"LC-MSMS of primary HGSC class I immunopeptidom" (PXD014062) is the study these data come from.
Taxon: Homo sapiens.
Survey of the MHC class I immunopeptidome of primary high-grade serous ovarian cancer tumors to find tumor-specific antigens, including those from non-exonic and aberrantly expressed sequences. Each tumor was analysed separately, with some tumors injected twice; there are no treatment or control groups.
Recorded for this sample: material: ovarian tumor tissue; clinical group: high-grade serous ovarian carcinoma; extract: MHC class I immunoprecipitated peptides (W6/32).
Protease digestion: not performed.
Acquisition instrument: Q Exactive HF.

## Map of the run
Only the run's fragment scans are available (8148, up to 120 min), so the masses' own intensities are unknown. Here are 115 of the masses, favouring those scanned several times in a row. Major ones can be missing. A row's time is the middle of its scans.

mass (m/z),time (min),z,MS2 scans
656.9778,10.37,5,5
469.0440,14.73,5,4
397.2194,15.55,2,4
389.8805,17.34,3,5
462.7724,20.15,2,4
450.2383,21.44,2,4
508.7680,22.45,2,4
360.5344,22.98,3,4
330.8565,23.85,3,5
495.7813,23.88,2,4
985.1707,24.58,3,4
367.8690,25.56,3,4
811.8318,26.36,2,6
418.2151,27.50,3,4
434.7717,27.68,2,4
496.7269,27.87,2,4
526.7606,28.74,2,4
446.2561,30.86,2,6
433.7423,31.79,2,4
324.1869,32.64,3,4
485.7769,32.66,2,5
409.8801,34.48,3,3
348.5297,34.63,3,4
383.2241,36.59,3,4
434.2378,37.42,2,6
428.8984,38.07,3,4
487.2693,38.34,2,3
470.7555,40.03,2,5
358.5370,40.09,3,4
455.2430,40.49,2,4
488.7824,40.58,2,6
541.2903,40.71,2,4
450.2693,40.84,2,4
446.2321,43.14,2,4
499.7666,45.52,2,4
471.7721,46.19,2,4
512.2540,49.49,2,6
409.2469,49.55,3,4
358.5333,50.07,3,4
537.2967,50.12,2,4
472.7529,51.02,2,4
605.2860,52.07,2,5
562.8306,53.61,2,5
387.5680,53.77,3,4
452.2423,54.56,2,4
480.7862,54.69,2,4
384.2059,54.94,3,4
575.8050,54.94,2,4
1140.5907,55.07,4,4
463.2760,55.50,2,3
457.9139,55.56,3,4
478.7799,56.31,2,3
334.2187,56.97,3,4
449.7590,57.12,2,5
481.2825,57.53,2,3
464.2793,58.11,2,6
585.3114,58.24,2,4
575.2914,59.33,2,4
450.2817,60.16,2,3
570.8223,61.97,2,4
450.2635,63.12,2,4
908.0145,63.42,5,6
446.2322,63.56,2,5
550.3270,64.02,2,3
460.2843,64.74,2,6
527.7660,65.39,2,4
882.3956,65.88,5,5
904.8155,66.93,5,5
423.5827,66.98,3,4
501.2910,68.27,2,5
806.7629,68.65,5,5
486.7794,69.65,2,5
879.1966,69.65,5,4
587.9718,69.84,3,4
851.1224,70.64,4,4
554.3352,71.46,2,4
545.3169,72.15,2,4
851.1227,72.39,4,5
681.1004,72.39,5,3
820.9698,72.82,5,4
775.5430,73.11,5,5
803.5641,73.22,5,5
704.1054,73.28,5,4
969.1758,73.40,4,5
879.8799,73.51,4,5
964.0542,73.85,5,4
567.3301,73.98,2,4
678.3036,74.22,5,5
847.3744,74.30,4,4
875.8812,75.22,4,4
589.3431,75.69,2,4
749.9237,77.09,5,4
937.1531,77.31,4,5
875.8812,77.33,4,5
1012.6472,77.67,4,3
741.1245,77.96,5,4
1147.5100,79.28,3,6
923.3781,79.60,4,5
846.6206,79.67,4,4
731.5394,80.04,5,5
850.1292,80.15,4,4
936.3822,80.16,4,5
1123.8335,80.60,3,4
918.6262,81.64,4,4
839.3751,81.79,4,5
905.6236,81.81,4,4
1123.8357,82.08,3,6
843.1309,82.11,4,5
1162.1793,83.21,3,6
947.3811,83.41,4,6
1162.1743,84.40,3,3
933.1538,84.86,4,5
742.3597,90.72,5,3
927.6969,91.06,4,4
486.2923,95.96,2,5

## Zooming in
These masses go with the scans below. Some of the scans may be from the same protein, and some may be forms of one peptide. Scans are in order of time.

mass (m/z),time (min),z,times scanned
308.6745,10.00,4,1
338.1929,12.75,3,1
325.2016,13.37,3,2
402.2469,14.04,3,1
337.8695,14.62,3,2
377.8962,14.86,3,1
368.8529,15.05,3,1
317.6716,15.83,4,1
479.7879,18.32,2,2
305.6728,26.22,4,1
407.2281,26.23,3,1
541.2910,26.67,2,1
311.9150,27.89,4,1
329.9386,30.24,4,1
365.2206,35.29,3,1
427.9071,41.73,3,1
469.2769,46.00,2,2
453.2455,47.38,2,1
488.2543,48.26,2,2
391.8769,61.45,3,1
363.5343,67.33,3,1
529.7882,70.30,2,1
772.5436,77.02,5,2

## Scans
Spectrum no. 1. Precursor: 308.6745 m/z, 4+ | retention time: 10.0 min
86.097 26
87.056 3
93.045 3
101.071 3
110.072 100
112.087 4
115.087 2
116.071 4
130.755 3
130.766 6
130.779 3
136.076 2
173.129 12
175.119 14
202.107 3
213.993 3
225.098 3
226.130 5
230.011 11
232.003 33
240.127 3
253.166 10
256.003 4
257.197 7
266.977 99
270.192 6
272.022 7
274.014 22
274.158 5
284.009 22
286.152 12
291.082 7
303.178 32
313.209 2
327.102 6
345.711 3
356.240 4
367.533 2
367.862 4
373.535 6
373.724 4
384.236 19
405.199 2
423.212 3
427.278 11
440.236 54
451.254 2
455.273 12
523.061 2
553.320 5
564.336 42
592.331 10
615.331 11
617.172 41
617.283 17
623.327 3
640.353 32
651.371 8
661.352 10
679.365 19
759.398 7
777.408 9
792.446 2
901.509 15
Fragment assignments:
y1: 175.119
y2: 303.178
y3: 440.236
y4: 553.320
y5: 640.353
y6: 777.408
y9+++: 373.535
b2: 270.192
b3: 384.236
b4: 455.273
b5: 592.331
b6: 679.365
b7: 792.446
y2-NH3: 286.152
y3-NH3: 423.212
y5-NH3: 623.327
y6-H2O: 759.398
b2-NH3: 253.166
b6-H2O: 661.352
a3: 356.240
a4: 427.278
a5: 564.336
a6: 651.371
HS internal: 225.098
immonium L/I: 86.097
immonium N: 87.056
immonium Q: 101.071
immonium H: 110.072
immonium R-NH3: 112.087
Plausible peptides:
  IRNAHSIHQR - 99%
From: Putative neutrophil cytosol factor 1C (NCF1C, A8MVU1) (or a close relative)

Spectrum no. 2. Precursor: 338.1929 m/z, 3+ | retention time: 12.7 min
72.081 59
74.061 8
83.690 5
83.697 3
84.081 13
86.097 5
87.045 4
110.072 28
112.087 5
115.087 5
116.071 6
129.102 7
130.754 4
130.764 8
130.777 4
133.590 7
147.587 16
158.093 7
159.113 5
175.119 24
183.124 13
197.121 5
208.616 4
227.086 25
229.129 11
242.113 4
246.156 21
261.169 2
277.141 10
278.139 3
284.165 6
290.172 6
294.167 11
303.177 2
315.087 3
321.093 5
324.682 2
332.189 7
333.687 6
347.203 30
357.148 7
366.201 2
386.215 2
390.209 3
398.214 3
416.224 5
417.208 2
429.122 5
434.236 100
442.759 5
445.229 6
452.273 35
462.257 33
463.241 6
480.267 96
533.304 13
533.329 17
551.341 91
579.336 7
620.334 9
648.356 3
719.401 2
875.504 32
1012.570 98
Fragment assignments:
y1: 175.119
y2: 246.156
y3: 347.203
y4: 434.236
y5: 533.304
y6: 620.334
y7: 719.401
y8: 875.504
b2: 294.167
b2++: 147.587
b3++: 197.121
b4: 480.267
b5: 579.336
b5++: 290.172
b6++: 333.687
y1-NH3: 158.093
y2-NH3: 229.129
y4-H2O: 416.224
y4-NH3: 417.208
y4-H2O++: 208.616
b2-NH3: 277.141
b4-H2O: 462.257
b4-NH3: 463.241
b6-H2O: 648.356
b6-H2O++: 324.682
a4: 452.273
a5: 551.341
precursor-H2O+++: 332.189
precursor: 1012.570
immonium V: 72.081
immonium T: 74.061
immonium H: 110.072
immonium R-NH3: 112.087
Plausible peptides:
  HRVSVSTAR - 99%
From: General transcription factor 3C polypeptide 4 (GTF3C4, Q9UKN8)

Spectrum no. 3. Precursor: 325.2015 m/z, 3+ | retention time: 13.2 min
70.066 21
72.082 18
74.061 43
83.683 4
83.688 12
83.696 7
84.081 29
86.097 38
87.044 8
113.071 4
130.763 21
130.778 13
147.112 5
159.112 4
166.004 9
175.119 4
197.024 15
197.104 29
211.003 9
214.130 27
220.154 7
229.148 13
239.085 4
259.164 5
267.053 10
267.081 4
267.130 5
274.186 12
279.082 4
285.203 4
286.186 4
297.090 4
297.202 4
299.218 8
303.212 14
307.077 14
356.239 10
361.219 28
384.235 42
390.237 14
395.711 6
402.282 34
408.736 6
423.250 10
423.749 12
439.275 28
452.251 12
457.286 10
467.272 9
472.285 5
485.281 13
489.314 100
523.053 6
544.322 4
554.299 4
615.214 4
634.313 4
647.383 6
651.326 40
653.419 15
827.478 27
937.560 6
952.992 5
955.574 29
Fragment assignments:
y1: 147.112
y1++: 74.061
y2: 303.212
y3: 402.282
y4: 489.314
y6: 647.383
b2: 214.130
b4: 384.235
b5: 485.281
b8: 827.478
y2-H2O: 285.203
y2-NH3: 286.186
y4-NH3: 472.285
b2-NH3: 197.104
b5-H2O: 467.272
b6-H2O: 554.299
a3: 299.218
a4: 356.239
a5: 457.286
immonium V: 72.082
immonium K-NH3: 84.081
immonium L/I: 86.097
Plausible peptides:
  GRLGTSVRK - 99%
From: tRNA-splicing endonuclease subunit Sen34 (TSEN34, Q9BSV6)

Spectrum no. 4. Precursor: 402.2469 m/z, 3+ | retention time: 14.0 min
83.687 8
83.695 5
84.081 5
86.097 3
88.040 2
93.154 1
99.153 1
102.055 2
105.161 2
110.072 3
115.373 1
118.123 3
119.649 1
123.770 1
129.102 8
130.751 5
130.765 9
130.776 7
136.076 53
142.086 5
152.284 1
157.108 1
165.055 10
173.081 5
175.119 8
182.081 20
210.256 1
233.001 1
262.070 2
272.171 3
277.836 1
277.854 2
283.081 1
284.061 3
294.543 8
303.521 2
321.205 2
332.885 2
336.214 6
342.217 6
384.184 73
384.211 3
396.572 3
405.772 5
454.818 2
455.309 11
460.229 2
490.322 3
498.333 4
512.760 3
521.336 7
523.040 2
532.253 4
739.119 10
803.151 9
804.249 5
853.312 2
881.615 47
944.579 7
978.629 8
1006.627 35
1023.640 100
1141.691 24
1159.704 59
Fragment assignments:
y1: 182.081
b6++: 405.772
b7++: 455.309
b8: 1023.640
b8-NH3: 1006.627
precursor-NH3+++: 396.572
immonium K-NH3: 84.081
immonium L/I: 86.097
immonium Y: 136.076
Plausible peptides:
  KRIRKQVNY - 85%
  something else - 15%
From: Chromodomain-helicase-DNA-binding protein 4 (CHD4, Q14839) (or a close relative)

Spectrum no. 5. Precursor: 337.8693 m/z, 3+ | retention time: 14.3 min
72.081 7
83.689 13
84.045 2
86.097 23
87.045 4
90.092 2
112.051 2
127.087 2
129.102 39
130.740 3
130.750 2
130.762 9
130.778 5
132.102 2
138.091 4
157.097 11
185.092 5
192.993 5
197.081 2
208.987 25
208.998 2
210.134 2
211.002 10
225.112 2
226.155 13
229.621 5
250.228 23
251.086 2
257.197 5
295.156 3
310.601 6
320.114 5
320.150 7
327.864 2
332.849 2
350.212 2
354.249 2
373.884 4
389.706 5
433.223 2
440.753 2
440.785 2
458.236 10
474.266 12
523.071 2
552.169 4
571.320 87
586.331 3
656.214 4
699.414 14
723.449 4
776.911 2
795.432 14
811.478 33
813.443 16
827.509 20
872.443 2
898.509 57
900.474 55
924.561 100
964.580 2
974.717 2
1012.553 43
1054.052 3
Fragment assignments:
y1: 132.102
y4: 474.266
y5: 571.320
y6: 699.414
y6++: 350.212
y7: 827.509
y8: 924.561
b2: 185.092
b3++: 157.097
b8++: 440.753
PKK internal: 354.249
immonium E-H2O: 84.045
immonium L/I: 86.097
Plausible peptides:
  SPKKPGREI - 99%
From: Tubulin-specific chaperone E (TBCE, Q15813)

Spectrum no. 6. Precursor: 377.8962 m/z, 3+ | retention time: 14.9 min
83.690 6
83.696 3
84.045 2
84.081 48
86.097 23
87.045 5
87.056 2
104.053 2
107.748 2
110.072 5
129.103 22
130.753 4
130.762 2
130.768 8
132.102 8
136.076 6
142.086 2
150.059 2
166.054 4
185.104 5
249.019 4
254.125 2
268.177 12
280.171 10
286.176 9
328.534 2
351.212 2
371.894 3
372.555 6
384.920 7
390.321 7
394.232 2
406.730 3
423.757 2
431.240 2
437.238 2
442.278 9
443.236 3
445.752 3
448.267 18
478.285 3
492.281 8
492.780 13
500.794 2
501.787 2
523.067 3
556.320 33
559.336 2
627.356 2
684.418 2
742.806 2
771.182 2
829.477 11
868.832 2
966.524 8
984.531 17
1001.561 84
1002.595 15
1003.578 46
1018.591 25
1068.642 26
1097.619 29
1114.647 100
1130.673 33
Fragment assignments:
y1: 132.102
y3: 286.176
y4: 442.278
y5: 556.320
y6: 684.418
y8: 1003.578
b3: 448.267
b6++: 423.757
b8++: 500.794
b2-NH3: 268.177
b3-NH3: 431.240
b4-NH3: 559.336
b4-NH3++: 280.171
b6-NH3: 829.477
b8-NH3++: 492.281
precursor-H2O+++: 371.894
immonium K-NH3: 84.081
immonium L/I: 86.097
immonium N: 87.056
immonium Y: 136.076
Plausible peptides:
  KRYKNRPGL - 99%
From: Zinc finger protein ubi-d4 (DPF2, Q92785) (or a close relative)

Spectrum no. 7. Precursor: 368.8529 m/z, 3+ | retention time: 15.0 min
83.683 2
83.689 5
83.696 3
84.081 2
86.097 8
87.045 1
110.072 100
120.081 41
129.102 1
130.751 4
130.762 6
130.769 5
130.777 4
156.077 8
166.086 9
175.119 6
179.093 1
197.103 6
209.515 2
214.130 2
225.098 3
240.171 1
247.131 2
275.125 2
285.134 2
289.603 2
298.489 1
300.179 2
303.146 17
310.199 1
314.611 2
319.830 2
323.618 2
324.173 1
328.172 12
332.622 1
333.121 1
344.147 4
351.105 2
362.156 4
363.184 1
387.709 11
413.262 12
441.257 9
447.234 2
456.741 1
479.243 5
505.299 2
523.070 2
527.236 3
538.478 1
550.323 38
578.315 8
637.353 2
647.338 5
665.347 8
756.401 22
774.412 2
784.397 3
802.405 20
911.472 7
Fragment assignments:
y1: 166.086
y2: 303.146
y4: 527.236
b2: 214.130
b3: 328.172
b4: 441.257
b5: 578.315
b6: 665.347
b7: 802.405
y2-H2O: 285.134
b2-NH3: 197.103
b3-NH3++: 156.077
b6-H2O: 647.338
b6-H2O++: 324.173
b7-H2O: 784.397
a3: 300.179
a4: 413.262
a5: 550.323
a6: 637.353
a7: 774.412
HS internal: 225.098
HH-CO internal: 247.131
HH internal: 275.125
HSH-H2O internal: 344.147
HSH internal: 362.156
immonium L/I: 86.097
immonium H: 110.072
immonium F: 120.081
Plausible peptides:
  GRNLHSHHF - 99%
From: Stromal cell-derived factor 2 (SDF2, Q99470)

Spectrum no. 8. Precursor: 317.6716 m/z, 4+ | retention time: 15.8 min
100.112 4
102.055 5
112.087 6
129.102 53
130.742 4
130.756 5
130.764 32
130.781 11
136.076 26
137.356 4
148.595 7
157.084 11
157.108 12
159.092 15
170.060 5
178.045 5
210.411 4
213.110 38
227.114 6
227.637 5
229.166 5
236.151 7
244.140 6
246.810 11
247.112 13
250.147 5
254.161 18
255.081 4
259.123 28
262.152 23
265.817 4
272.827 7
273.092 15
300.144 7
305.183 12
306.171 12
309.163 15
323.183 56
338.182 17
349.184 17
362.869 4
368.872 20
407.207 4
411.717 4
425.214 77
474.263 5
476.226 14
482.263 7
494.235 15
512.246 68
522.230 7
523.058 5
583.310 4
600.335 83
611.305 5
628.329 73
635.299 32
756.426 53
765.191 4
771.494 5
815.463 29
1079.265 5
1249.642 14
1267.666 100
Fragment assignments:
y2: 338.182
y3: 425.214
y3++: 213.110
y4: 512.246
b2++: 157.108
b3++: 250.147
b4: 628.329
b5: 756.426
b8+++: 362.869
y3-H2O: 407.207
y4-H2O: 494.235
b2-NH3++: 148.595
b3-NH3: 482.263
b4-NH3: 611.305
a4: 600.335
precursor: 1267.666
immonium E: 102.055
immonium R-NH3: 112.087
immonium Y: 136.076
immonium W: 159.092
Plausible peptides:
  RRWEKSSRY - 99%
From: Pre-mRNA-splicing factor CWC22 homolog (CWC22, Q9HCG8)

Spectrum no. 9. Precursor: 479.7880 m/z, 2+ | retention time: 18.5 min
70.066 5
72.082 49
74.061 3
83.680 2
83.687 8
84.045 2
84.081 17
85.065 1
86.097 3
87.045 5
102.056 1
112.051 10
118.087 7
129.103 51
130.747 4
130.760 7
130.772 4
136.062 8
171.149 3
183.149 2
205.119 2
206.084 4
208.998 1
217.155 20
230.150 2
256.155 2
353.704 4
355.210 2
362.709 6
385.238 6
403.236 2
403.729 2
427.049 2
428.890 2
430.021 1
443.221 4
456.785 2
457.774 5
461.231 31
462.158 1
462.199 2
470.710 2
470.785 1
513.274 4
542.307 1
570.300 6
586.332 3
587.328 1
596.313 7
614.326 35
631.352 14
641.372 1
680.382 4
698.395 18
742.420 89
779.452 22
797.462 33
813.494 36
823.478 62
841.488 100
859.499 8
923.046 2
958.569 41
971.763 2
Fragment assignments:
y1: 118.087
y2: 217.155
b3: 355.210
b5: 513.274
b6: 614.326
b7: 742.420
b8: 841.488
b6-H2O: 596.313
b7-H2O++: 362.709
b8-H2O: 823.478
a1: 74.061
a6: 586.332
a8: 813.494
precursor-H2O++: 470.785
precursor: 958.569
TK internal: 230.150
PRGTTK internal: 641.372
immonium P: 70.066
immonium V: 72.082
immonium K-NH3: 84.081
Plausible peptides:
  TPRGTTKVV - 99%
From: Zinc finger MYM-type protein 3 (ZMYM3, Q14202)

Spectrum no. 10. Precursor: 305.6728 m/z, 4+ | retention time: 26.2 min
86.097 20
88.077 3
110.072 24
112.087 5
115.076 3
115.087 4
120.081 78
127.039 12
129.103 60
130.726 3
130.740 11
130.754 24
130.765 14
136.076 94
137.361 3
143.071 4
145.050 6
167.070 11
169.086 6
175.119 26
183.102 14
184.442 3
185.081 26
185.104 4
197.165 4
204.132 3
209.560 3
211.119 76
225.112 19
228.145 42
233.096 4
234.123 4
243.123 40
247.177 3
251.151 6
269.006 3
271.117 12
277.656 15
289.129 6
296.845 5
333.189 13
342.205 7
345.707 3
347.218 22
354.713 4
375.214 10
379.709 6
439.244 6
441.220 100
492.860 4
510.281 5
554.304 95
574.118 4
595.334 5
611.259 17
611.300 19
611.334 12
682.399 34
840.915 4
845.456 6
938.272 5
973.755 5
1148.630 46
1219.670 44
Fragment assignments:
y1: 175.119
y3: 441.220
y4: 554.304
y4++: 277.656
y5: 682.399
y6: 845.456
y8: 1148.630
b2: 228.145
b3: 375.214
y5-NH3++: 333.189
b2-NH3: 211.119
a3: 347.218
precursor: 1219.670
LH internal: 251.151
RFYK internal: 595.334
immonium L/I: 86.097
immonium H: 110.072
immonium R-NH3: 112.087
immonium F: 120.081
immonium Y: 136.076
Plausible peptides:
  ARFYKLHER - 99%
From: Coronin-1B (CORO1B, Q9BR76) (or a close relative)

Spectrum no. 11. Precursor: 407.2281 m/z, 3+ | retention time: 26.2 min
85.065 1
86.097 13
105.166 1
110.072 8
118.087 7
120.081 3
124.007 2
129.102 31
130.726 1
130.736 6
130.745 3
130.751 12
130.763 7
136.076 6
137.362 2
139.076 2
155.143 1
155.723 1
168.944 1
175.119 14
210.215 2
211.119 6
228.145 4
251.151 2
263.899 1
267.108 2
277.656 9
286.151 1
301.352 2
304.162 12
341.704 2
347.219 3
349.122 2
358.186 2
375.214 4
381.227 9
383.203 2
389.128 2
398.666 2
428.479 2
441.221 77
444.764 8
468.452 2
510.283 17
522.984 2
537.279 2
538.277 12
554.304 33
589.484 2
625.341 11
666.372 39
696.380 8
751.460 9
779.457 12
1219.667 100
Same neutral mass as scan 10, at another charge and at about the same time. Recurring here: that scan's b2, b3, y1, y3, y4 and y4++.
Fragment assignments:
y1: 175.119
y2: 304.162
y3: 441.221
y4: 554.304
y4++: 277.656
y5++: 341.704
b2: 228.145
b3: 375.214
b4: 538.277
b5: 666.372
b6: 779.457
y2-H2O: 286.151
y4-NH3: 537.279
b2-NH3: 211.119
b3-NH3: 358.186
b6-H2O++: 381.227
a3: 347.219
a4: 510.283
a6: 751.460
precursor: 1219.667
LH internal: 251.151
HE internal: 267.108
immonium L/I: 86.097
immonium H: 110.072
immonium F: 120.081
immonium Y: 136.076
Plausible peptides:
  ARFYKLHER - 99%
From: Coronin-1B (CORO1B, Q9BR76) (or a close relative)

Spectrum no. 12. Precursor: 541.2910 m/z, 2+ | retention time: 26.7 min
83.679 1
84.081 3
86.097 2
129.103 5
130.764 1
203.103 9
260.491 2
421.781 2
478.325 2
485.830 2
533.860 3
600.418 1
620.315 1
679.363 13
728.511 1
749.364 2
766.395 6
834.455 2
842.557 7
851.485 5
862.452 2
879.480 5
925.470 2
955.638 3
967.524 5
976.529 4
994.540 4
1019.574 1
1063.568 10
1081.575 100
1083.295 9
Fragment assignments:
y2: 203.103
y9: 925.470
b6: 679.363
b7: 766.395
b8: 879.480
b9: 976.529
b7-NH3: 749.364
b8-NH3: 862.452
a8: 851.485
precursor: 1081.575
immonium L/I: 86.097
Plausible peptides:
  RPRPGDSLPS - 95%
From: Disintegrin and metalloproteinase domain-containing protein 8 (ADAM8, P78325)

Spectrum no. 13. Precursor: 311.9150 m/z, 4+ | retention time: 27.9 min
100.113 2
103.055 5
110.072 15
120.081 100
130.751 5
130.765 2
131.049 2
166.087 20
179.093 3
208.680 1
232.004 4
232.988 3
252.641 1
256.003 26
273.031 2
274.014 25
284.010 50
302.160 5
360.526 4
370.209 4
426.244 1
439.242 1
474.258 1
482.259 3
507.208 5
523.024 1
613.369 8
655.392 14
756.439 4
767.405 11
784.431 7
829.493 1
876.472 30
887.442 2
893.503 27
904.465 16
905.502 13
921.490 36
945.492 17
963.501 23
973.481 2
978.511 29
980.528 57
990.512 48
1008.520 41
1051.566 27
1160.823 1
Fragment assignments:
y1: 166.087
b4: 655.392
b5: 784.431
b6: 921.490
b7: 1008.520
b8+++: 360.526
b3-NH3: 482.259
b5-NH3: 767.405
b6-NH3: 904.465
b7-H2O: 990.512
a5: 756.439
a6: 893.503
a7: 980.528
immonium H: 110.072
immonium F: 120.081
Plausible peptides:
  RRWREHSAF - 98%
From: Translocating chain-associated membrane protein 1 (TRAM1, Q15629)

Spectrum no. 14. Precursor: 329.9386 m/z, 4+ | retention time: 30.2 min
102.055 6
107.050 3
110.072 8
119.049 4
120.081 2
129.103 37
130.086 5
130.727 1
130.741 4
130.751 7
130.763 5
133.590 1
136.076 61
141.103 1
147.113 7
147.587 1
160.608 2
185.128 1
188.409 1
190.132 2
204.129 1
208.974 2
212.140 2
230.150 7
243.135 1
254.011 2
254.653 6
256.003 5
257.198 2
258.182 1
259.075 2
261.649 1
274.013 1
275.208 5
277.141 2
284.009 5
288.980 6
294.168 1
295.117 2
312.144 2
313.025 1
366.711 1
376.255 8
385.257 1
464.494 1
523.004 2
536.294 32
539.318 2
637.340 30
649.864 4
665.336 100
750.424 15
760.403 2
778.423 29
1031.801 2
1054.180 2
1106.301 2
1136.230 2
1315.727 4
Fragment assignments:
y1: 147.113
y2: 275.208
y3: 376.255
y4: 539.318
b2: 294.168
b2++: 147.587
b3++: 204.129
b4: 536.294
b5: 665.336
b6: 778.423
y1-H2O: 129.103
y1-NH3: 130.086
y2-H2O: 257.198
y2-NH3: 258.182
y4-NH3++: 261.649
b2-NH3: 277.141
b6-H2O: 760.403
a5: 637.340
a6: 750.424
TK-H2O internal: 212.140
TK internal: 230.150
LE internal: 243.135
immonium E: 102.055
immonium H: 110.072
immonium Y: 136.076
Plausible peptides:
  HRLEELYTKK - 99%
From: 26S proteasome non-ATPase regulatory subunit 13 (PSMD13, Q9UNM6)

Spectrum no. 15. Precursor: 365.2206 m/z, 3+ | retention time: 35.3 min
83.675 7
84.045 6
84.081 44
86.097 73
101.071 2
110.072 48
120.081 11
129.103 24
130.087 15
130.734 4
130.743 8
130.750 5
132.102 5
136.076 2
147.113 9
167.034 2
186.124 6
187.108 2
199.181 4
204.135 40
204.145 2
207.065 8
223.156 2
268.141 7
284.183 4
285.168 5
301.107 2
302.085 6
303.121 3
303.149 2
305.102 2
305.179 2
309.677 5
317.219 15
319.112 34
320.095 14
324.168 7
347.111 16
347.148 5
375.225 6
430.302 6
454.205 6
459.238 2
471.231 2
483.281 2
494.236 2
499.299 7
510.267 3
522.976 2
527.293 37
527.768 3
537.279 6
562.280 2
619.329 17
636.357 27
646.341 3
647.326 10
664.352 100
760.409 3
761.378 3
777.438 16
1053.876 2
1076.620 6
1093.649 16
Fragment assignments:
y1: 147.113
y2: 204.135
y3: 317.219
y4: 430.302
y5++: 284.183
b2: 285.168
b4: 527.293
b5: 664.352
b6: 777.438
y1-H2O: 129.103
y1-NH3: 130.087
y2-H2O: 186.124
y2-NH3: 187.108
b2-NH3: 268.141
b4-NH3: 510.267
b5-H2O: 646.341
b5-NH3: 647.326
b5-NH3++: 324.168
b6-NH3: 760.409
a1: 101.071
a4: 499.299
a5: 636.357
precursor: 1093.649
immonium E-H2O: 84.045
immonium K-NH3: 84.081
immonium L/I: 86.097
immonium H: 110.072
Plausible peptides:
  QRIEHLIGK - 99%
From: Probable ATP-dependent RNA helicase DDX47 (DDX47, Q9H0S4)

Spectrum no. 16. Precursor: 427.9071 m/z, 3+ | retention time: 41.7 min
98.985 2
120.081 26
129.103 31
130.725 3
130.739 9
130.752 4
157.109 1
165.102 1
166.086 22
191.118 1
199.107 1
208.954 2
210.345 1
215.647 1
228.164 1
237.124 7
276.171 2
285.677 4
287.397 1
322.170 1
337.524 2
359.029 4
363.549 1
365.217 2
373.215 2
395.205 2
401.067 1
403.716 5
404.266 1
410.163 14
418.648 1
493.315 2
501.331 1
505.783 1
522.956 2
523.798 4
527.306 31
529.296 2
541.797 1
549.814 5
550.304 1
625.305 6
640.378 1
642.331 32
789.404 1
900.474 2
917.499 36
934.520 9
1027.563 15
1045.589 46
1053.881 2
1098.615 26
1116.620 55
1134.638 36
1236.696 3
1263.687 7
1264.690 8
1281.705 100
Fragment assignments:
y1: 166.086
y2: 237.124
y3: 365.217
y4: 493.315
y5: 640.378
b2++: 157.109
b4: 527.306
b5: 642.331
b6: 789.404
b6++: 395.205
b7: 917.499
b8: 1045.589
b9: 1116.620
b5-NH3: 625.305
b7-NH3: 900.474
b9-H2O: 1098.615
b9-H2O++: 549.814
b9-NH3++: 550.304
precursor: 1281.705
FK internal: 276.171
FKK internal: 404.266
immonium F: 120.081
Plausible peptides:
  RRVDDFKKAF - 99%
From: Caveolae-associated protein 1 (CAVIN1, Q6NZI2)

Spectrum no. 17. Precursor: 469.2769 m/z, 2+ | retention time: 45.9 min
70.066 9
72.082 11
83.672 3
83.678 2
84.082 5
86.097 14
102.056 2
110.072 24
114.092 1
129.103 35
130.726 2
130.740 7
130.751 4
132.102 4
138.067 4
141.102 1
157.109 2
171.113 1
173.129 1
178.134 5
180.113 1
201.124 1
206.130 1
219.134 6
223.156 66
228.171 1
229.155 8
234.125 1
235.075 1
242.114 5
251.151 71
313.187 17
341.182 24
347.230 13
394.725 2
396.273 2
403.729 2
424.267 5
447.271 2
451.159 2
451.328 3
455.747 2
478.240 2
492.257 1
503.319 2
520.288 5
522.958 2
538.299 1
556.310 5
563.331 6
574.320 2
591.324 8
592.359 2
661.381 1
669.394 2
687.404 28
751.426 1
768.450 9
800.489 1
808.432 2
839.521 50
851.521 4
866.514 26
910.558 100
Fragment assignments:
y1: 132.102
y2: 219.134
y3: 347.230
y5: 503.319
y7: 687.404
y8: 800.489
b2: 251.151
b5: 492.257
b6: 591.324
b8++: 403.729
y1-H2O: 114.092
y2-H2O: 201.124
y7-H2O: 669.394
b8-H2O++: 394.725
a2: 223.156
a6: 563.331
VK internal: 228.171
PSG internal: 242.114
PSGV internal: 341.182
PSGVKS internal: 556.310
immonium P: 70.066
immonium V: 72.082
immonium K-NH3: 84.082
immonium L/I: 86.097
immonium H: 110.072
Plausible peptides:
  HLPSGVKSL - 99%
From: Beta-sarcoglycan (SGCB, Q16585)

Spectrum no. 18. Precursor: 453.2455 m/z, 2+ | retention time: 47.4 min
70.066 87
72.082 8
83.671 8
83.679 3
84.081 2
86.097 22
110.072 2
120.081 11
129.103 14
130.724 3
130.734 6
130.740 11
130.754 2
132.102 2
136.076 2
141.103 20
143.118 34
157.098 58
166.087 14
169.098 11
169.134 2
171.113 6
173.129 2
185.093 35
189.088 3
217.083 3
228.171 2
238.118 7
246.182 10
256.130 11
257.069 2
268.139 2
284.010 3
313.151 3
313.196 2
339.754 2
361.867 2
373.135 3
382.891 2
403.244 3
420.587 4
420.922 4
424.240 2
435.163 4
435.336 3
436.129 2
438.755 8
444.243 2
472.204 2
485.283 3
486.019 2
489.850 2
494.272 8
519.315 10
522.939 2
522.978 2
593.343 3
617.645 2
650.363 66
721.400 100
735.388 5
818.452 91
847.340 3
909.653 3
Fragment assignments:
y1: 166.087
y4: 494.272
y5: 593.343
y6: 650.363
y7: 721.400
y8: 818.452
b2: 185.093
b3: 256.130
b4: 313.151
b3-H2O: 238.118
a2: 157.098
precursor-H2O++: 444.243
PA-CO internal: 141.103
PA internal: 169.098
immonium P: 70.066
immonium V: 72.082
immonium F: 120.081
Plausible peptides:
  SPAGVRTAF - 99%
From: Beta-1-syntrophin (SNTB1, Q13884)

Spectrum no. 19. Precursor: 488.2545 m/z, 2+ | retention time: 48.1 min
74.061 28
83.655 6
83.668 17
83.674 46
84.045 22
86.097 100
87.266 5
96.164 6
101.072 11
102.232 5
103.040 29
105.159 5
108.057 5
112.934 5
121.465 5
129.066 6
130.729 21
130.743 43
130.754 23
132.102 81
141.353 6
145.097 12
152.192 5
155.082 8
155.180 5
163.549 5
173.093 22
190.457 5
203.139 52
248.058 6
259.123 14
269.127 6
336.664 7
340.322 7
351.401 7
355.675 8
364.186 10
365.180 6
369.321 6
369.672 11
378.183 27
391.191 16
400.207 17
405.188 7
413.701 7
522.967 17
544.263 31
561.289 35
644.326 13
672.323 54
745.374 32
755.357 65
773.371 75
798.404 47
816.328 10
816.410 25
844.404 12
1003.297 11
Fragment assignments:
y1: 132.102
y2: 203.139
b3: 400.207
b5: 544.263
b6: 672.323
b6++: 336.664
b7: 773.371
b8: 844.404
b7-H2O: 755.357
b7-H2O++: 378.183
b8-H2O++: 413.701
a6: 644.326
a7: 745.374
a8: 816.410
TA-CO internal: 145.097
TA-H2O internal: 155.082
TA internal: 173.093
immonium T: 74.061
immonium Q-NH3: 84.045
immonium L/I: 86.097
immonium Q: 101.072
Plausible peptides:
  GRWSGQTAI - 85%
  something else - 15%
From: Complement factor B (CFB, P00751)

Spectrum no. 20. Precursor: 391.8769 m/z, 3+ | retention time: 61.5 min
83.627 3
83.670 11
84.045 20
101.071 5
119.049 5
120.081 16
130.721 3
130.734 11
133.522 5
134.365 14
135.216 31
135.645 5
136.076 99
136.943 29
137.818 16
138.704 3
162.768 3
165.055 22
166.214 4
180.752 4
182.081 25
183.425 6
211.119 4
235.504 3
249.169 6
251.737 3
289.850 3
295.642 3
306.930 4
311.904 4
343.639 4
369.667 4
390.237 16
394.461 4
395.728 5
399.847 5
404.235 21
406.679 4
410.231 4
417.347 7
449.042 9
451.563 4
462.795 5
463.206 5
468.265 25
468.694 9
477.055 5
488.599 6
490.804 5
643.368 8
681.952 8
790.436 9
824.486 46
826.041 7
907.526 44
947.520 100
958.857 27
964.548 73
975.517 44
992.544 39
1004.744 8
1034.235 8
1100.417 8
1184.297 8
Fragment assignments:
y1: 182.081
b4++: 249.169
b6++: 404.235
b7++: 468.265
b8: 992.544
b2-NH3: 211.119
b5-NH3: 643.368
b6-NH3: 790.436
b8-NH3: 975.517
a8: 964.548
immonium Q-NH3: 84.045
immonium Q: 101.071
immonium F: 120.081
immonium Y: 136.076
Plausible peptides:
  ARLRYFQGY - 99%
From: Leukotriene C4 synthase (LTC4S, Q16873)

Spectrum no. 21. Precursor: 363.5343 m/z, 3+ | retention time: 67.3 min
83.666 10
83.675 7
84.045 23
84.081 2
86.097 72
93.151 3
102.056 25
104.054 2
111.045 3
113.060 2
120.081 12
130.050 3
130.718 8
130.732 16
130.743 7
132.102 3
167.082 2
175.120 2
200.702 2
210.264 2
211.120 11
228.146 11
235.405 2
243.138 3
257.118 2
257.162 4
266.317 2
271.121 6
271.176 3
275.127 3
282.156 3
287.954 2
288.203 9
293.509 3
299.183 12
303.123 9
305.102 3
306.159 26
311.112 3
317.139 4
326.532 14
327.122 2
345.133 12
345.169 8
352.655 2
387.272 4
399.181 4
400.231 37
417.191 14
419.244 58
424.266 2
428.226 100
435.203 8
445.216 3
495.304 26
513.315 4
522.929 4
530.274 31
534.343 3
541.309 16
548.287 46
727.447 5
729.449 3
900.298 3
Fragment assignments:
y1: 132.102
y2: 288.203
y3: 419.244
y4: 548.287
b2: 228.146
b3: 299.183
b4: 428.226
b5: 541.309
y2-NH3: 271.176
y4-H2O: 530.274
b2-NH3: 211.120
b3-NH3: 282.156
a4: 400.231
a5: 513.315
EMR-H2O internal: 399.181
EMR internal: 417.191
immonium E-H2O: 84.045
immonium L/I: 86.097
immonium E: 102.056
immonium M: 104.054
Plausible peptides:
  ARAELEMRL - 99%
From: Nuclear mitotic apparatus protein 1 (NUMA1, Q14980)

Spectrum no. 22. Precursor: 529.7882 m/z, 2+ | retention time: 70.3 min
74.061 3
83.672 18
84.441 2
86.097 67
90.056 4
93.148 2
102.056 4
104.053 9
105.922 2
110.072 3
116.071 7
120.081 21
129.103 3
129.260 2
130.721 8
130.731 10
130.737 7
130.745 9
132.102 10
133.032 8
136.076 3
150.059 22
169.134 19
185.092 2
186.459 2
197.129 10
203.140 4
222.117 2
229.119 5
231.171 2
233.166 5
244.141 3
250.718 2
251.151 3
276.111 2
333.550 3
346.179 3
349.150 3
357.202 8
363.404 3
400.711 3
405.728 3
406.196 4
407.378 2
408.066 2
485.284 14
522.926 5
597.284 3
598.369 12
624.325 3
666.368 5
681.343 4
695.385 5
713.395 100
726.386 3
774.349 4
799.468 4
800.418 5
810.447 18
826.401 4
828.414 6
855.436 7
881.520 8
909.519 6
Fragment assignments:
y1: 150.059
y3: 346.179
b2: 244.141
b4: 485.284
b5: 598.369
b6: 713.395
b6++: 357.202
b7: 810.447
b7++: 405.728
b8: 909.519
b6-H2O: 695.385
a8: 881.520
PV-CO internal: 169.134
PV internal: 197.129
ID internal: 229.119
immonium L/I: 86.097
immonium M: 104.053
Plausible peptides:
  SRLQIDPVM - 99%
From: Zinc finger CCCH domain-containing protein 14 (ZC3H14, Q6PJT7)

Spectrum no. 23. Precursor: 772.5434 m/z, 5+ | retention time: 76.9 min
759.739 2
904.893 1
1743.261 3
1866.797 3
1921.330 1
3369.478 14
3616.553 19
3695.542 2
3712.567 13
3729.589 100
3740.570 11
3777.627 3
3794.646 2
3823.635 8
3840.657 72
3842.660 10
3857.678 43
Fragment assignments: no ion series assigned
Plausible peptides: unidentified

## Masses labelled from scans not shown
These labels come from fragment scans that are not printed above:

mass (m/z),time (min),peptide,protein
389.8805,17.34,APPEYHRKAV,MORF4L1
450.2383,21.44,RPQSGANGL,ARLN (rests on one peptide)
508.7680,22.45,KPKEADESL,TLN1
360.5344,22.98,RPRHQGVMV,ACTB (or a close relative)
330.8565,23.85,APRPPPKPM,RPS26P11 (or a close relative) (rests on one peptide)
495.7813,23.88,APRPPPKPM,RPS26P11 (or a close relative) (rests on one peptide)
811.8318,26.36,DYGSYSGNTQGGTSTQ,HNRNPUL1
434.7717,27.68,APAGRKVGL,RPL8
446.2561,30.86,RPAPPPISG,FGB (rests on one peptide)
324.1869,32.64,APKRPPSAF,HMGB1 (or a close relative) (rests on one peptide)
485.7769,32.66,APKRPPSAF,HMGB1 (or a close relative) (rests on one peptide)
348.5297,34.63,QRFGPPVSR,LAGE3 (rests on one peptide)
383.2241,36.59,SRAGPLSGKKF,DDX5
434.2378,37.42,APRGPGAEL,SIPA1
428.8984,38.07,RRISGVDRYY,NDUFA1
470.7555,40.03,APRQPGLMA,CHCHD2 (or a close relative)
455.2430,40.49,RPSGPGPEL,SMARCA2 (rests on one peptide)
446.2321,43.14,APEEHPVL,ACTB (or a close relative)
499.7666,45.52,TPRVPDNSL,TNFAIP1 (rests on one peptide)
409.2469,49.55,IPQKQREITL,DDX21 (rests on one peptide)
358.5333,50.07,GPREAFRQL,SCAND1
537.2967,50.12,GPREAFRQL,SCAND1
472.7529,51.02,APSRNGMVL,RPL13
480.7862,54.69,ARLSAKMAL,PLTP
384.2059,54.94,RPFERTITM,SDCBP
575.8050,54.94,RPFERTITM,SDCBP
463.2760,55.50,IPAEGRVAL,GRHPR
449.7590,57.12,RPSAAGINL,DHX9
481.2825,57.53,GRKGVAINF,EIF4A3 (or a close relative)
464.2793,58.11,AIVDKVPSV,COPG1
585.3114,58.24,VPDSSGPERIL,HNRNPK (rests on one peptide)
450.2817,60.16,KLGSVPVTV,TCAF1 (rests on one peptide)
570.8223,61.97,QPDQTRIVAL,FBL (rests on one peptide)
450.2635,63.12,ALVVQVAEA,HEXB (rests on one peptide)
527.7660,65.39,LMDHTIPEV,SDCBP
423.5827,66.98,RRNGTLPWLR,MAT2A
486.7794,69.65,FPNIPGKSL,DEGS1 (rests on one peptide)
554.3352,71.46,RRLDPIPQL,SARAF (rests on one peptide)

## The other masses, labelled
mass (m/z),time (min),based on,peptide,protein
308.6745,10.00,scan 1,IRNAHSIHQR,NCF1C (or a close relative)
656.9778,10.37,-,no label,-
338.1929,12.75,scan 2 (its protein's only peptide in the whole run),HRVSVSTAR,GTF3C4 (rests on one peptide)
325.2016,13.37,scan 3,GRLGTSVRK,TSEN34
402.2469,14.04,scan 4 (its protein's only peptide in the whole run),KRIRKQVNY,CHD4 (or a close relative) (rests on one peptide)
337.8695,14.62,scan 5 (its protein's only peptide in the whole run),SPKKPGREI,TBCE (rests on one peptide)
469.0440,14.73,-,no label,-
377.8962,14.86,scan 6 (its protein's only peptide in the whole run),KRYKNRPGL,DPF2 (or a close relative) (rests on one peptide)
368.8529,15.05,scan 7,GRNLHSHHF,SDF2
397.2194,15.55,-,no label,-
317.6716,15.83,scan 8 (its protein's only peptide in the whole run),RRWEKSSRY,CWC22 (rests on one peptide)
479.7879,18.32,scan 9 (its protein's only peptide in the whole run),TPRGTTKVV,ZMYM3 (rests on one peptide)
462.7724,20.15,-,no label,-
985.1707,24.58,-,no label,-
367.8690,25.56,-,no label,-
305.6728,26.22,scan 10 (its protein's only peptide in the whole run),ARFYKLHER,CORO1B (or a close relative) (rests on one peptide)
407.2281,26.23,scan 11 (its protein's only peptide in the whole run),ARFYKLHER,CORO1B (or a close relative) (rests on one peptide)
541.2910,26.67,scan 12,RPRPGDSLPS,ADAM8
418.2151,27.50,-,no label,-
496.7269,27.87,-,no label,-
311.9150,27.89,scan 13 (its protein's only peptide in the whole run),RRWREHSAF,TRAM1 (rests on one peptide)
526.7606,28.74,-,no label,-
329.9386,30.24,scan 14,HRLEELYTKK,PSMD13
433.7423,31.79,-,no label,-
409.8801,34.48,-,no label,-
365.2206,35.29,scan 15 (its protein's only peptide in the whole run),QRIEHLIGK,DDX47 (rests on one peptide)
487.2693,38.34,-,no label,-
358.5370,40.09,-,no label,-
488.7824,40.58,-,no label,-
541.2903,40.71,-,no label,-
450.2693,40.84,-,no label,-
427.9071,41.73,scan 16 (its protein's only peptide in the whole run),RRVDDFKKAF,CAVIN1 (rests on one peptide)
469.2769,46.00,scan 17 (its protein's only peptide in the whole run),HLPSGVKSL,SGCB (rests on one peptide)
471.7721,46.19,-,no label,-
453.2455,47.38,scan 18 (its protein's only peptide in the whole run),SPAGVRTAF,SNTB1 (rests on one peptide)
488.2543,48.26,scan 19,GRWSGQTAI,CFB
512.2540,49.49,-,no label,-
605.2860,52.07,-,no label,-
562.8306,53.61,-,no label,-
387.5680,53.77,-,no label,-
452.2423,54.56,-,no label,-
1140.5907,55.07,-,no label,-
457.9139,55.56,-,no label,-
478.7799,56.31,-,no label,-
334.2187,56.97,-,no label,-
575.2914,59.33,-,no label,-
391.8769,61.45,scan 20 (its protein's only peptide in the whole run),ARLRYFQGY,LTC4S (rests on one peptide)
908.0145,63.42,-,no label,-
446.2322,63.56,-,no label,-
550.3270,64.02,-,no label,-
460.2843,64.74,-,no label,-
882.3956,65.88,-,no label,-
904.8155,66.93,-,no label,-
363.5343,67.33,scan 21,ARAELEMRL,NUMA1
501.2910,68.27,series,"probably a PEG-type polymer or detergent, one of a series with steps of C2H4O",-
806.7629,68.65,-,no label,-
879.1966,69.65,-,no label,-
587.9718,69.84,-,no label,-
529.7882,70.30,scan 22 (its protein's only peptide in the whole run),SRLQIDPVM,ZC3H14 (rests on one peptide)
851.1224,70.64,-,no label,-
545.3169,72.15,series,"probably a PEG-type polymer or detergent, one of a series with steps of C2H4O",-
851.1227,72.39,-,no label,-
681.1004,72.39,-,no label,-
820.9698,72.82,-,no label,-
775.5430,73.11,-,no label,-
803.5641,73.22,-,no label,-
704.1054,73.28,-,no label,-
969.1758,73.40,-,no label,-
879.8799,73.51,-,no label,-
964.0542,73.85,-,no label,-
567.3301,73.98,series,"probably a PEG-type polymer or detergent, one of a series with steps of C2H4O",-
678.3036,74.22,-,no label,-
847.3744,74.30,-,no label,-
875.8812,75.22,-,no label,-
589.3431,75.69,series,"probably a PEG-type polymer or detergent, one of a series with steps of C2H4O",-
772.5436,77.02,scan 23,no label,-
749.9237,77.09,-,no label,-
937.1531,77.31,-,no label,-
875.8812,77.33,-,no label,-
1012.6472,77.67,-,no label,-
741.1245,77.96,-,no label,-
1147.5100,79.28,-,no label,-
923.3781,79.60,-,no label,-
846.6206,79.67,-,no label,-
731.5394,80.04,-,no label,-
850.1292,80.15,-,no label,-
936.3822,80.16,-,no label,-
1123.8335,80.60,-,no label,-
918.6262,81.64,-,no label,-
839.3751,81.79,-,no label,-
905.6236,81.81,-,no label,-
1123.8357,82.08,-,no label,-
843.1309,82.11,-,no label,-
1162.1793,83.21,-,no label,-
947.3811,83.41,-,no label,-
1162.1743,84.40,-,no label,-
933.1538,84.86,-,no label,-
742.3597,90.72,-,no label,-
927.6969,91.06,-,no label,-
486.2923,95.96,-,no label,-